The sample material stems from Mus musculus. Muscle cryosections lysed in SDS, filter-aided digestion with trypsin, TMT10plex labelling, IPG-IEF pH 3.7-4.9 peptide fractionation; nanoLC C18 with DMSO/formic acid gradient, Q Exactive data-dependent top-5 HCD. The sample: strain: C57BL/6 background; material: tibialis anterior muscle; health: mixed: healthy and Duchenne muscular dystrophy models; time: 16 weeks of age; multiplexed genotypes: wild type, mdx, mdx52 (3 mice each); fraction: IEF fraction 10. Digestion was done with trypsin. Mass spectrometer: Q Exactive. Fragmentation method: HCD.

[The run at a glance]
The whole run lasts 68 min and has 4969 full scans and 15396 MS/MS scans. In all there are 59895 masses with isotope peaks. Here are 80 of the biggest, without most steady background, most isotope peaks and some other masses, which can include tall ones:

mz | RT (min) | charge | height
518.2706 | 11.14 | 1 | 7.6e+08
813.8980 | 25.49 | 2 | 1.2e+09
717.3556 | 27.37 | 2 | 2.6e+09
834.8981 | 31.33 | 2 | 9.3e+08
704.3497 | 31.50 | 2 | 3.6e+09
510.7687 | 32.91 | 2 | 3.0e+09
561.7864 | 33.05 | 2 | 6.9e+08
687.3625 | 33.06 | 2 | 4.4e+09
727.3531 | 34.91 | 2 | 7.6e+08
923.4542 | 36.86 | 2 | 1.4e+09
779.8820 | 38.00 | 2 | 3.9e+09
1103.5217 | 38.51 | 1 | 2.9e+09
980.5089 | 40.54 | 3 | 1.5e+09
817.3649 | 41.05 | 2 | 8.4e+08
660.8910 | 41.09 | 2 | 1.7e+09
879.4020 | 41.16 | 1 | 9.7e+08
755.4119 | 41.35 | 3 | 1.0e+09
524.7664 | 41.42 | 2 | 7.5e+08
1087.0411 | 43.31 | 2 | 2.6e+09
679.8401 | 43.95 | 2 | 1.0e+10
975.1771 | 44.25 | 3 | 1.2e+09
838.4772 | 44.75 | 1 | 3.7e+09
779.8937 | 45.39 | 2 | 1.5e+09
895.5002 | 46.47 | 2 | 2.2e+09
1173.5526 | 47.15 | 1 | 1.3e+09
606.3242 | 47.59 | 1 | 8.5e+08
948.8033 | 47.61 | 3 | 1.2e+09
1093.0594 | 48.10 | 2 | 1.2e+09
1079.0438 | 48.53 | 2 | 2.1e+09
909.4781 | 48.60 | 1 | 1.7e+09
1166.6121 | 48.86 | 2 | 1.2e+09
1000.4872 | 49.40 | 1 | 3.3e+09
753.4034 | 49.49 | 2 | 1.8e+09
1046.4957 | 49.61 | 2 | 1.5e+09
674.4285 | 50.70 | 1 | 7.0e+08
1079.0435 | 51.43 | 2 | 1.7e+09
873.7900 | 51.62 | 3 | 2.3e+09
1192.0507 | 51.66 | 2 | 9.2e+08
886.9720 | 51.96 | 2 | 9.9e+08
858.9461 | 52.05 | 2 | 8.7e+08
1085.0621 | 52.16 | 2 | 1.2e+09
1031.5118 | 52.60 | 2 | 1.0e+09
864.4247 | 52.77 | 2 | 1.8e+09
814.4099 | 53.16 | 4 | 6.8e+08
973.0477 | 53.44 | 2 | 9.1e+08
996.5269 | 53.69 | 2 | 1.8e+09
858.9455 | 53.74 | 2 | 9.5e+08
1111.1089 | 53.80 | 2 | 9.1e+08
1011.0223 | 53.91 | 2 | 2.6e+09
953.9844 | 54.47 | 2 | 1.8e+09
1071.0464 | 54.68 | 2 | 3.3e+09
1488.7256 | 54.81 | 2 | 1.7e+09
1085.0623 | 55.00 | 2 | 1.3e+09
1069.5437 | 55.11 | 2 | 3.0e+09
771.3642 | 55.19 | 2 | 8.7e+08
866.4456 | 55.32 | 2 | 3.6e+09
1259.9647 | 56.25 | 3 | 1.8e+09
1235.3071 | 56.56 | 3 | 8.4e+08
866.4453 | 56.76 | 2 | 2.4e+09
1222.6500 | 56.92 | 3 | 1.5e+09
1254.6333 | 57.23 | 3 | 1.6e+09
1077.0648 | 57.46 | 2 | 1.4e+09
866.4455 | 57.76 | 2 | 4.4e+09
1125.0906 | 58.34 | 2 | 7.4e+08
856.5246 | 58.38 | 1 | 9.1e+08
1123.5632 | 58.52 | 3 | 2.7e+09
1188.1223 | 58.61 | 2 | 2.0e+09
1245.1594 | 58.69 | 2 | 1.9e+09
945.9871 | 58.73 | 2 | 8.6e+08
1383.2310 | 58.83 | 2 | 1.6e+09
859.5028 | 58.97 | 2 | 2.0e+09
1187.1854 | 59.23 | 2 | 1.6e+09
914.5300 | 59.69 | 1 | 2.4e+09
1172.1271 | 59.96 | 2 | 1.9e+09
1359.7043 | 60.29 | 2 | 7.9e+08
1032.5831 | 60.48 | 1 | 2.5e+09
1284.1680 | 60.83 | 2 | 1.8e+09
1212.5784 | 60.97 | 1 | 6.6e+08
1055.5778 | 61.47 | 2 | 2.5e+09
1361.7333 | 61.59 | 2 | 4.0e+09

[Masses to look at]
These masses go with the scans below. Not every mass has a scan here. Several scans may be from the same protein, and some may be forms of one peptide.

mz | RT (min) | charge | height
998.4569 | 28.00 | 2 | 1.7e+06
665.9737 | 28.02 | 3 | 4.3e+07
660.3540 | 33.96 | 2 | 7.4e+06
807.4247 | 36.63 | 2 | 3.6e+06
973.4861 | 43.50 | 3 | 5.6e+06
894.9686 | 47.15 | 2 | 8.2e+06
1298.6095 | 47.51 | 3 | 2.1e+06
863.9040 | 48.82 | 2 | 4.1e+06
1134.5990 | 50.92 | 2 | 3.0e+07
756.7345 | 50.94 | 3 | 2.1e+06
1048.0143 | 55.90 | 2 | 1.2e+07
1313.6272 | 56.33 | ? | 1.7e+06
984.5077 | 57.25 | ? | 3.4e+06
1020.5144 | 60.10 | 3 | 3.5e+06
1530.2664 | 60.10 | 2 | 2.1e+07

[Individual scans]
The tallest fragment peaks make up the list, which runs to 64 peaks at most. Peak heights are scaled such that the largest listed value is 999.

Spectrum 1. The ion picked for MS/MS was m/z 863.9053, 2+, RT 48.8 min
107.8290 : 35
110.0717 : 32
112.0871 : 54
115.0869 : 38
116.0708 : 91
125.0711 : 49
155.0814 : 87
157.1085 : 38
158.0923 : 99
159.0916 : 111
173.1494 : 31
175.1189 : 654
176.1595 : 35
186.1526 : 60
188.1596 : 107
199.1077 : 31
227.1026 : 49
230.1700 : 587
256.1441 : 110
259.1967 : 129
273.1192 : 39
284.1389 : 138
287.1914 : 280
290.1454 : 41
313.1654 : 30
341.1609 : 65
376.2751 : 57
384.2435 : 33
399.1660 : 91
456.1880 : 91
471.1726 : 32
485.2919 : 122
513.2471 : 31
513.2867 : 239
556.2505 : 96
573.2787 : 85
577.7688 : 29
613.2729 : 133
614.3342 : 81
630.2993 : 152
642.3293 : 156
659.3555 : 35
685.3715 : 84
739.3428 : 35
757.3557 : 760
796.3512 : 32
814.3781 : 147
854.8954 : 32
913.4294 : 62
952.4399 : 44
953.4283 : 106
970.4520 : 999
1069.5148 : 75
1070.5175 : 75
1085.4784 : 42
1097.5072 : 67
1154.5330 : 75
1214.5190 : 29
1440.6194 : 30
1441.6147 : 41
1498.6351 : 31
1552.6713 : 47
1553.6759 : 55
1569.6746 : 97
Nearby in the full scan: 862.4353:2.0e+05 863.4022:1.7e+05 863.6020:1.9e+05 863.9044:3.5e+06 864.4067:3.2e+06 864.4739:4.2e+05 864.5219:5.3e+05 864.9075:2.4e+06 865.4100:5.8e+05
Ions assigned: y1 175.1189 | y2 290.1454 | y4 573.2787 | y5 630.2993 | y7 913.4294 | y8 970.4520 | y9 1085.4784 | y10 1214.5190 | y12 1440.6194 | b1 287.1914 | b2 384.2435 | b3 513.2867 | b4 642.3293 | b5 757.3557 | b6 814.3781 | b8 1097.5072 | b9 1154.5330 | y1-H2O 157.1085 | y1-NH3 158.0923 | y2-NH3 273.1192 | y4-NH3 556.2505 | y5-NH3 613.2729 | y8-H2O 952.4399 | y8-NH3 953.4283 | b5-H2O 739.3428 | a1 259.1967 | a3 485.2919 | a4 614.3342 | a8 1069.5148 | p-H2O^2 854.8954 | int(GP) 155.0814 | int(PE-CO) 199.1077 | int(PE) 227.1026 | int(PW-CO) 256.1441 | int(PW) 284.1389 | int(GPW) 341.1609 | int(PWD) 399.1660 | int(DGPW) 456.1880 | int(PEED) 471.1726 | immonium R-NH3 112.0871 | immonium W 159.0916 | tag ion 230.1700 | a8+i 1070.5175 | y12+i 1441.6147
Interpretation: [TMT6plex]-GPEEDGPWGPWDR (99%)

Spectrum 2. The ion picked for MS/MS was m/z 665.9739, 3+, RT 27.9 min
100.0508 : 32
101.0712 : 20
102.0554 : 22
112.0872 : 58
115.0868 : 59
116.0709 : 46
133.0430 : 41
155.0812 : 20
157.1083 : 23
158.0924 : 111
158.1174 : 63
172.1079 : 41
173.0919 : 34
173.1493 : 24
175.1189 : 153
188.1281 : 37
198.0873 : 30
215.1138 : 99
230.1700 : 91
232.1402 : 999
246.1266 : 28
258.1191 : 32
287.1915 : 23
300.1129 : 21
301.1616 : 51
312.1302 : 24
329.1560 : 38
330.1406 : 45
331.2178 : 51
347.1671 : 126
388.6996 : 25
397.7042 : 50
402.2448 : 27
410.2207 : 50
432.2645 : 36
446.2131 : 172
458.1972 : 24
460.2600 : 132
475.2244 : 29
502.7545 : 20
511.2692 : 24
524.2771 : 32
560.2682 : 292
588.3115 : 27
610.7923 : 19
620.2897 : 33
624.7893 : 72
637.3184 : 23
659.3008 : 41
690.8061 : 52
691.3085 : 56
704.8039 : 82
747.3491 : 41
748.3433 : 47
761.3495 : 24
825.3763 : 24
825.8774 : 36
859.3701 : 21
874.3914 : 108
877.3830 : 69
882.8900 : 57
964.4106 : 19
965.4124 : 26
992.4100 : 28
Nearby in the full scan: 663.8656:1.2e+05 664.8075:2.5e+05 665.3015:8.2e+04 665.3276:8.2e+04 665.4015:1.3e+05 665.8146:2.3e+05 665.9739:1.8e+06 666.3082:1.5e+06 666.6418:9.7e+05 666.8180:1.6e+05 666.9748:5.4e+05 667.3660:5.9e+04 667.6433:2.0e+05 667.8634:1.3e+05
Ions assigned: y1 175.1189 | y2 232.1402 | y3 347.1671 | y4 475.2244 | y5 588.3115 | y6 748.3433 | y7 877.3830 | y8 992.4100 | b1 331.2178 | b2 460.2600 | b3 620.2897 | b4^2 388.6996 | b5^2 446.2131 | b6^2 502.7545 | b7^2 560.2682 | b8^2 624.7893 | b9^2 704.8039 | b10^2 761.3495 | b11^2 825.3763 | b12^2 882.8900 | y1-H2O 157.1083 | y1-NH3 158.0924 | y2-NH3 215.1138 | y3-H2O 329.1560 | y3-NH3 330.1406 | y4-NH3 458.1972 | y7-H2O 859.3701 | b5-NH3 874.3914 | a2 432.2645 | immonium Q 101.0712 | immonium E 102.0554 | immonium R-NH3 112.0872 | immonium C(cam) 133.0430 | tag ion 230.1700 | b11^2+i 825.8774
Interpretation: [TMT6plex]-TEC[Carbamidomethyl]RDIDEC[Carbamidomethyl]LQN[Deamidated]GR (99%)

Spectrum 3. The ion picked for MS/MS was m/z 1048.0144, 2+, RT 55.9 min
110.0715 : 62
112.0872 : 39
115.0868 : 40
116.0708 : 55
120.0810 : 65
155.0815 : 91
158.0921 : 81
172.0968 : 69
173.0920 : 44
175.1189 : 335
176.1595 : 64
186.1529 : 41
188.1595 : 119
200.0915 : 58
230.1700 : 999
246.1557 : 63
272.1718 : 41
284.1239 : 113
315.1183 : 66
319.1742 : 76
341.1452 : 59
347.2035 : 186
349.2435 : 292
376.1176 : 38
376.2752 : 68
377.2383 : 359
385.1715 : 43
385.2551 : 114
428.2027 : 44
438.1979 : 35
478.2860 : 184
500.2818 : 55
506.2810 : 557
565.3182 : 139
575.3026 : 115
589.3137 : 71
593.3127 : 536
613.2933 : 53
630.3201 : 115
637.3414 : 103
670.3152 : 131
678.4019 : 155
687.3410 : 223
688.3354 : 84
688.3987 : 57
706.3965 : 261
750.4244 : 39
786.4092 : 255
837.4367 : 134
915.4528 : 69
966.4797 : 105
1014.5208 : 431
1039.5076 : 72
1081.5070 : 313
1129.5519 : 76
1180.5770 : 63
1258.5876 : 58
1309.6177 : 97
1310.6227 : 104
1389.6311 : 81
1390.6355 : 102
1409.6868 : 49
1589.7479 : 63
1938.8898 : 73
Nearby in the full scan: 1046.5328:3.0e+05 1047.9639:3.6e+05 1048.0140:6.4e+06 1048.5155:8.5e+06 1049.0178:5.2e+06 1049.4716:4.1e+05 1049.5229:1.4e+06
Ions assigned: y1 175.1189 | y2 246.1557 | y3 347.2035 | y6 630.3201 | y7 687.3410 | y8 786.4092 | y9 915.4528 | y10 1014.5208 | y11 1129.5519 | y12 1258.5876 | y13 1389.6311 | y15 1589.7479 | b1 377.2383 | b2 506.2810 | b3 593.3127 | b4 706.3965 | b5 837.4367 | b6 966.4797 | b7 1081.5070 | b8 1180.5770 | b9 1309.6177 | y1-NH3 158.0921 | y6-NH3 613.2933 | y7-NH3 670.3152 | b3-H2O 575.3026 | a1 349.2435 | a2 478.2860 | a3 565.3182 | a4 678.4019 | p-NH3^2 1039.5076 | int(GP) 155.0815 | int(TA) 173.0920 | int(PGE) 284.1239 | int(GPGE) 341.1452 | int(MED) 376.1176 | int(PGET) 385.1715 | immonium R-NH3 112.0872 | immonium F 120.0810 | tag ion 230.1700 | b9+i 1310.6227 | y13+i 1390.6355
Interpretation: [TMT6plex]-FESIMEDVEVGPGETAR (99%)

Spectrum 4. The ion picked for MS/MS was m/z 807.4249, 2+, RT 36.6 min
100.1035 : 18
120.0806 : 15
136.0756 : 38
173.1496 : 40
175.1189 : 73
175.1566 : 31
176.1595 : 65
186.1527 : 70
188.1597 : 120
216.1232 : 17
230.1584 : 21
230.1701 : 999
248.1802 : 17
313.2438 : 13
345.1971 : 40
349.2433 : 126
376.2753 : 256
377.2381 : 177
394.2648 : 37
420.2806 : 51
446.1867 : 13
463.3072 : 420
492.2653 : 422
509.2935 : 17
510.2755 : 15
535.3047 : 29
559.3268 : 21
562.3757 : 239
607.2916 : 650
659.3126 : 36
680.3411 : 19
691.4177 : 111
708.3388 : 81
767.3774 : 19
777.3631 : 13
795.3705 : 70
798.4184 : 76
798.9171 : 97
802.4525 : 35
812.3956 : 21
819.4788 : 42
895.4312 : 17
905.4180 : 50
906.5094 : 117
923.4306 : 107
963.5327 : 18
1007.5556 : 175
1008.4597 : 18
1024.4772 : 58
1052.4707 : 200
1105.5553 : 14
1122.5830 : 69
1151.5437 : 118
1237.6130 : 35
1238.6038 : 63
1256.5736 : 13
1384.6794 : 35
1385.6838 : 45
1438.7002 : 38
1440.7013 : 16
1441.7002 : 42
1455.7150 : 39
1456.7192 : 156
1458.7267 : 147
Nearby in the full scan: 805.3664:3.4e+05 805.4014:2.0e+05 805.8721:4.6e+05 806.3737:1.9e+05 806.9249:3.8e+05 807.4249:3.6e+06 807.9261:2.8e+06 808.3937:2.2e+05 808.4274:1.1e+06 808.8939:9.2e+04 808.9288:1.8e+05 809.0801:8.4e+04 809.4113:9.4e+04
Ions assigned: y1 376.2753 | y2 463.3072 | y3 562.3757 | y4 691.4177 | y5 819.4788 | y6 906.5094 | y7 1007.5556 | y8 1122.5830 | y9 1237.6130 | b1 377.2381 | b2 492.2653 | b3 607.2916 | b4 708.3388 | b5 795.3705 | b6 923.4306 | b7 1052.4707 | b8 1151.5437 | y5-NH3 802.4525 | y8-NH3 1105.5553 | b5-H2O 777.3631 | b6-H2O 905.4180 | a1 349.2433 | a4 680.3411 | a5 767.3774 | a6 895.4312 | a7 1024.4772 | p-H2O^2 798.4184 | p-NH3^2 798.9171 | int(TSQE) 446.1867 | immonium F 120.0806 | tag ion 230.1701
Interpretation: [TMT6plex]-FDDTSQEVSK[TMT6plex] (99%)

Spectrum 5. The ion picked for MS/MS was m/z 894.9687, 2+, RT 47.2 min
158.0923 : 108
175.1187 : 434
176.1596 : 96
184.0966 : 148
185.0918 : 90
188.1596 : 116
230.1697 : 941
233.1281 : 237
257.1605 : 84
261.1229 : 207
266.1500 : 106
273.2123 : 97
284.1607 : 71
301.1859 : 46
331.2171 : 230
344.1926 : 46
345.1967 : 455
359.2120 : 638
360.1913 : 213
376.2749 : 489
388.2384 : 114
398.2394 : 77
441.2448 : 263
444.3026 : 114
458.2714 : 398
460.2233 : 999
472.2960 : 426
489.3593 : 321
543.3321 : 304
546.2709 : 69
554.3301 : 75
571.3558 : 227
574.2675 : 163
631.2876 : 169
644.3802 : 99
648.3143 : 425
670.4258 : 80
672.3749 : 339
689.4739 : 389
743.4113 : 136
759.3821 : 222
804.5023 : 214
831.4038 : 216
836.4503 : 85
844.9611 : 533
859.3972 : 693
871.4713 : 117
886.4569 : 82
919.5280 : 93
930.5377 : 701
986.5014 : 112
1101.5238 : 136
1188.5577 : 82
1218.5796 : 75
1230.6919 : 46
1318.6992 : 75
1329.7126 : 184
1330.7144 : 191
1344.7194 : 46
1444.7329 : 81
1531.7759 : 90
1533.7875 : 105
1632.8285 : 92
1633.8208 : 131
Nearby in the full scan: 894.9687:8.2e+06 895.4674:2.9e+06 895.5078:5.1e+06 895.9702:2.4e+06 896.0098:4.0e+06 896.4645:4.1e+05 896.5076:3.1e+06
Ions assigned: y1 175.1187 | y4 458.2714 | y5 571.3558 | y6 670.4258 | y8 930.5377 | y11 1329.7126 | y12 1444.7329 | b1 345.1967 | b2 460.2233 | b3 574.2675 | b4 631.2876 | b5 859.3972 | b8 1218.5796 | y1-NH3 158.0923 | y2-NH3 257.1605 | y3-NH3 344.1926 | y4-NH3 441.2448 | y5-NH3 554.3301 | a3 546.2709 | a5 831.4038 | p-NH3^2 886.4569 | int(PSV-H2O) 266.1500 | int(PSV) 284.1607 | int(PYV) 360.1913 | tag ion 230.1697 | y11+i 1330.7144
Interpretation: [TMT6plex]-DDNGK[Succinyl]PYVLPSVR (90%)

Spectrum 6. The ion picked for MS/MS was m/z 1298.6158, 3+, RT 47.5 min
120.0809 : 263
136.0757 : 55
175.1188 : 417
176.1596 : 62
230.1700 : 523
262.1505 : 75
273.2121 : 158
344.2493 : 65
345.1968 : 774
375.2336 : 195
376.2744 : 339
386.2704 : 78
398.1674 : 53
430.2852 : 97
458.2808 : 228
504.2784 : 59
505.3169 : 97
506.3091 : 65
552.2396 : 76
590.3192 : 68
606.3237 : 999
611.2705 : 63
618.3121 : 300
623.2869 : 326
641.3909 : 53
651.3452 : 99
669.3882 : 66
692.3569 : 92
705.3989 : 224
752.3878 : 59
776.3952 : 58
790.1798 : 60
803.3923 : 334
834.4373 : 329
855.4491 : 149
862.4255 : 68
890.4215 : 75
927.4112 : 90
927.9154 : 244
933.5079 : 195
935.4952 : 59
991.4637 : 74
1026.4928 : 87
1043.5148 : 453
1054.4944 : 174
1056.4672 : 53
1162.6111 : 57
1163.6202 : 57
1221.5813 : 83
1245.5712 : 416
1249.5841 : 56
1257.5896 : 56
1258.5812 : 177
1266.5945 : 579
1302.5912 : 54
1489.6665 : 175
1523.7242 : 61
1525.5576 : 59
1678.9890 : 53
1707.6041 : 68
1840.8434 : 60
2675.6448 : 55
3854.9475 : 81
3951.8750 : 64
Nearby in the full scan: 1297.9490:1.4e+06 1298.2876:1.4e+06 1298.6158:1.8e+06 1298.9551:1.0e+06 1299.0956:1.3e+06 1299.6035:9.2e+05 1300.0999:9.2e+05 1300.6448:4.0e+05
Ions assigned: y1 376.2744 | y2 505.3169 | y4 705.3989 | y5 834.4373 | y6 933.5079 | y8 1162.6111 | b1 386.2704 | b4 669.3882 | b6 855.4491 | b10 1245.5712 | b10^2 623.2869 | b11 1302.5912 | b17^2 927.9154 | a4 641.3909 | immonium F 120.0809 | tag ion 230.1700 | y8+i 1163.6202
Interpretation: [TMT6plex]-RGPEGEGSMDGPGPQ[Deamidated]GDAPSFLSDSATQVEAEEK[TMT6plex] with an M+2 precursor (40%); alternatively [TMT6plex]-RGPEGEGSMDGPGPQGDAPSFLSDSATQ[Deamidated]VEAEEK[TMT6plex] with an M+2 precursor (25%); alternatively [TMT6plex]-RGPEGEGSMDGPGPQGDAPSFLSDSATQVEAEEK[TMT6plex] with an M+3 precursor (25%)
The extra dalton could be deamidation or an isotope peak.

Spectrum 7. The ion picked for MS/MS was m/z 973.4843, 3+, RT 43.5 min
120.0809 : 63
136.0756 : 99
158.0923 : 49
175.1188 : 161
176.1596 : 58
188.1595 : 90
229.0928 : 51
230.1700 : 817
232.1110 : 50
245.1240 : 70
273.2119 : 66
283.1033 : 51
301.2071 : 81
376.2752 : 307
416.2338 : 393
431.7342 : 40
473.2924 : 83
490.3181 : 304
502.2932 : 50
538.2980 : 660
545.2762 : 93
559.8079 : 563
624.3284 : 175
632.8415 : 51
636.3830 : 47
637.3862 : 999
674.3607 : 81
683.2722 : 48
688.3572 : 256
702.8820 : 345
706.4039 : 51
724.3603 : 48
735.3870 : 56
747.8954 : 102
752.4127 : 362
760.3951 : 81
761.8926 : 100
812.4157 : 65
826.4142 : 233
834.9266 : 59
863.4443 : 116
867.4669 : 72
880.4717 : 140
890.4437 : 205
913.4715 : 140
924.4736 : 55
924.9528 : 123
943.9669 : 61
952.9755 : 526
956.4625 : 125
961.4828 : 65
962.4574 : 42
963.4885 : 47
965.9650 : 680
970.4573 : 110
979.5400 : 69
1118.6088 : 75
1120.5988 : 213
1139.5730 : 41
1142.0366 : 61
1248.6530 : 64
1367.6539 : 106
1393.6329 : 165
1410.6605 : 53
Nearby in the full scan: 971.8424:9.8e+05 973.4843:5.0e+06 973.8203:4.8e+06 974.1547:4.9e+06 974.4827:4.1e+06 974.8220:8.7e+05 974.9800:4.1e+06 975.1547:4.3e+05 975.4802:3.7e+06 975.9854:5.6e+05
Ions assigned: y1 376.2752 | y2 490.3181 | y3 637.3862 | y4 752.4127 | y5 880.4717 | y6 979.5400 | y7 1139.5730 | b1 301.2071 | b2 416.2338 | b3 545.2762 | b5^2 502.2932 | b6 1118.6088 | b6^2 559.8079 | b7^2 624.3284 | b8^2 688.3572 | b9^2 761.8926 | b10^2 826.4142 | b11^2 890.4437 | b12^2 970.4573 | y2-NH3 473.2924 | y4-NH3 735.3870 | y5-NH3 863.4443 | a1 273.2119 | immonium F 120.0809 | tag ion 230.1700
Interpretation: [TMT6plex]-ADETK[TMT6plex]DEQFEQC[Carbamidomethyl]VQN[Deamidated]FNK[TMT6plex] (99%)

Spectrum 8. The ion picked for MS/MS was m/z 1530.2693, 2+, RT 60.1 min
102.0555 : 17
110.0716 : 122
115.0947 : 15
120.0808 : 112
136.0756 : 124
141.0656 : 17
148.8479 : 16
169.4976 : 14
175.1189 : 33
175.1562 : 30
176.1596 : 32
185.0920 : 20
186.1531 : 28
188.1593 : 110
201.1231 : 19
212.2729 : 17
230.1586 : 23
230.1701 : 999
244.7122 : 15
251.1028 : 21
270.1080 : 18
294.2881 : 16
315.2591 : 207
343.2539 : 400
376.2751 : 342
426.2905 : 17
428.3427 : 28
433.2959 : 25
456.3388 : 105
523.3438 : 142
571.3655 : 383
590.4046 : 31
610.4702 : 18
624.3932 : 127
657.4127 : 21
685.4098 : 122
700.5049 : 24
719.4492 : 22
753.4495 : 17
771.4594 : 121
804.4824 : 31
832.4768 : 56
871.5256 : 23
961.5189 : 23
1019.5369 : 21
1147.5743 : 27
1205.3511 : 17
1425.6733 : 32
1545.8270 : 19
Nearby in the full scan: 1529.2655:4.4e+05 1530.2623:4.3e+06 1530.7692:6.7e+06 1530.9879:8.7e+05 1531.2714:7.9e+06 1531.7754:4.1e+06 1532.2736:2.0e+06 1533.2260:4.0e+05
Ions assigned: y1 376.2751 | y2 523.3438 | y3 624.3932 | y4 771.4594 | b1 343.2539 | b2 456.3388 | b3 571.3655 | b4 685.4098 | b5 832.4768 | b6 961.5189 | b8 1147.5743 | b10 1425.6733 | y4-H2O 753.4495 | a1 315.2591 | a2 428.3427 | a4 657.4127 | a5 804.4824 | int(VT) 201.1231 | immonium E 102.0555 | immonium F 120.0808 | immonium Y 136.0756 | tag ion 230.1701
Interpretation: [TMT6plex]-LIDNFEGEYDYVTNEGTVFTFK[TMT6plex] (99%)

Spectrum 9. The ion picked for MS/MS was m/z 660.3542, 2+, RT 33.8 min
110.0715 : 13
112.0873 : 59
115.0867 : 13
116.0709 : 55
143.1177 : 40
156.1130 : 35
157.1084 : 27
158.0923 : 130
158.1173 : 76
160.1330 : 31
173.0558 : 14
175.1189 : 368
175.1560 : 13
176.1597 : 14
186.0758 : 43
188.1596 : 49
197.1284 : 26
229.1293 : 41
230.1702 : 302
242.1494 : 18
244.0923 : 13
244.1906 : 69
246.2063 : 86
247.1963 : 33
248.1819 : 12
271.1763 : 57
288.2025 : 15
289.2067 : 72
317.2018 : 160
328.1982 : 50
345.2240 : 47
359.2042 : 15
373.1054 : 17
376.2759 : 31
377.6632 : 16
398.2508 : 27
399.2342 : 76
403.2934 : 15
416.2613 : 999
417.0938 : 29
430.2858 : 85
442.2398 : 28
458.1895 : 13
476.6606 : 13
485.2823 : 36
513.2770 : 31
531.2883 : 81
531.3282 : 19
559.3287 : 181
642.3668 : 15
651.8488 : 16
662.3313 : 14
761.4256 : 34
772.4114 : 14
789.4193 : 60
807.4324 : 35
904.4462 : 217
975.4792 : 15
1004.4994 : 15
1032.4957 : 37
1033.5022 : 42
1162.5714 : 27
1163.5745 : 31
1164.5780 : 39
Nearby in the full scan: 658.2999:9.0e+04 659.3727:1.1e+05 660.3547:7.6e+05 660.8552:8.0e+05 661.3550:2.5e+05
Ions assigned: y1 175.1189 | y2 288.2025 | y3 345.2240 | y4 416.2613 | y5 531.2883 | b1 317.2018 | b2 430.2858 | b3 559.3287 | b5 789.4193 | b6 904.4462 | b7 975.4792 | b8 1032.4957 | y1-H2O 157.1084 | y1-NH3 158.0923 | y2-NH3 271.1763 | y3-NH3 328.1982 | y4-H2O 398.2508 | y4-NH3 399.2342 | b4-H2O 642.3668 | a1 289.2067 | a3 531.3282 | a5 761.4256 | int(AGL) 242.1494 | int(N[Deamidated]AG) 244.0923 | immonium R-NH3 112.0873 | tag ion 230.1702 | b8+i 1033.5022
Interpretation: [TMT6plex]-SLETEN[Deamidated]AGLR (99%)

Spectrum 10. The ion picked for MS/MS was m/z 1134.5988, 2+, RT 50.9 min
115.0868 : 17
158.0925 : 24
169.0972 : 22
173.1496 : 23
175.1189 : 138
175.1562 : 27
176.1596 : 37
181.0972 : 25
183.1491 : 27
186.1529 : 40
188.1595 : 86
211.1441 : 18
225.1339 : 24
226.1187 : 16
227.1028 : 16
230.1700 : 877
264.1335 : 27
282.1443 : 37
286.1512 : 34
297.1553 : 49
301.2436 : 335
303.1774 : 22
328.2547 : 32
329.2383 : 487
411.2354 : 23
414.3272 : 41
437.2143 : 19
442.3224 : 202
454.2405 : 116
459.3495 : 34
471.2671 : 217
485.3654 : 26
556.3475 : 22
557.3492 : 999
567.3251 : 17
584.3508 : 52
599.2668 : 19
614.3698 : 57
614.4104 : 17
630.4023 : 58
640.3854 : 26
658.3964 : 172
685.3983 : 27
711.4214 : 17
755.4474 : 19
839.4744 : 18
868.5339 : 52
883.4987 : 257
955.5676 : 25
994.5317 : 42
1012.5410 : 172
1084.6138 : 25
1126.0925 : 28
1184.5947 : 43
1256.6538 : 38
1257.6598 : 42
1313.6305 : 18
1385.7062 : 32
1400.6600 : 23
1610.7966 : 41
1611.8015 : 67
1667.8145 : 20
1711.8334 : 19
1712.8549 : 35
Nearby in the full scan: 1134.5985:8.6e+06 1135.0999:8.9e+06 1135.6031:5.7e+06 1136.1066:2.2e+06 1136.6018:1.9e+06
Ions assigned: y1 175.1189 | y2 303.1774 | y4 471.2671 | y5 584.3508 | y6 685.3983 | y8 883.4987 | y9 1012.5410 | y11 1184.5947 | y12 1313.6305 | y13 1400.6600 | y15 1610.7966 | y16 1711.8334 | b1 329.2383 | b2 442.3224 | b3 557.3492 | b4 658.3964 | b5 755.4474 | b6 868.5339 | b7 955.5676 | b8 1084.6138 | b10 1256.6538 | b11 1385.7062 | y1-NH3 158.0925 | y2-NH3 286.1512 | y4-NH3 454.2405 | y5-NH3 567.3251 | y9-H2O 994.5317 | b4-H2O 640.3854 | a1 301.2436 | a2 414.3272 | a4 630.4023 | p-NH3^2 1126.0925 | int(PA) 169.0972 | int(PL-CO) 183.1491 | int(PL) 211.1441 | int(EP) 227.1028 | int(PAQ) 297.1553 | int(PLSEGD) 599.2668 | tag ion 230.1700 | b10+i 1257.6598 | y15+i 1611.8015
Interpretation: [TMT6plex]-VLDTPLSEGDEPTTLPAQR (99%)

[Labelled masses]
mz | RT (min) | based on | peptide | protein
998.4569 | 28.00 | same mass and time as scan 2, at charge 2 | [TMT6plex]-TEC[Carbamidomethyl]RDIDEC[Carbamidomethyl]LQN[Deamidated]GR | Fbn1
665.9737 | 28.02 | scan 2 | [TMT6plex]-TEC[Carbamidomethyl]RDIDEC[Carbamidomethyl]LQN[Deamidated]GR | Fbn1
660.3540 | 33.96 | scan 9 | [TMT6plex]-SLETEN[Deamidated]AGLR | Lmna
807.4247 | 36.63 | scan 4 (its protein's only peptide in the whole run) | [TMT6plex]-FDDTSQEVSK[TMT6plex] | Uaca (rests on one peptide)
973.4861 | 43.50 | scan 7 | [TMT6plex]-ADETK[TMT6plex]DEQFEQC[Carbamidomethyl]VQN[Deamidated]FNK[TMT6plex] | Bin1
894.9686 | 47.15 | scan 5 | [TMT6plex]-DDNGK[Succinyl]PYVLPSVR | Got2
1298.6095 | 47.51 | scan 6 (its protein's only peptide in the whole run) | [TMT6plex]-RGPEGEGSMDGPGPQ[Deamidated]GDAPSFLSDSATQVEAEEK[TMT6plex] with an M+2 precursor (uncertain) | Usp19 (rests on one peptide)
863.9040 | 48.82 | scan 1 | [TMT6plex]-GPEEDGPWGPWDR | Speg
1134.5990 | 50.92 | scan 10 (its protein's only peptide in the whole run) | [TMT6plex]-VLDTPLSEGDEPTTLPAQR | Sptb (rests on one peptide)
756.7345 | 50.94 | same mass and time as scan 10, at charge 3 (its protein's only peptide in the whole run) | [TMT6plex]-VLDTPLSEGDEPTTLPAQR | Sptb (rests on one peptide)
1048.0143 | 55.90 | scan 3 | [TMT6plex]-FESIMEDVEVGPGETAR | Speg
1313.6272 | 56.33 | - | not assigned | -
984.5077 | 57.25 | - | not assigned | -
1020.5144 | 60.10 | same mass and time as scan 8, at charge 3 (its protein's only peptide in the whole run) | [TMT6plex]-LIDNFEGEYDYVTNEGTVFTFK[TMT6plex] | Prep (rests on one peptide)
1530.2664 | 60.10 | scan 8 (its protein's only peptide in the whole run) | [TMT6plex]-LIDNFEGEYDYVTNEGTVFTFK[TMT6plex] | Prep (rests on one peptide)

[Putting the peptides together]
- Scans 1 and 3: 2 peptides of Striated muscle-specific serine/threonine-protein kinase (Speg, Q62407). These scans cover residues 678-690 and 1492-1508 of its 3262 residues.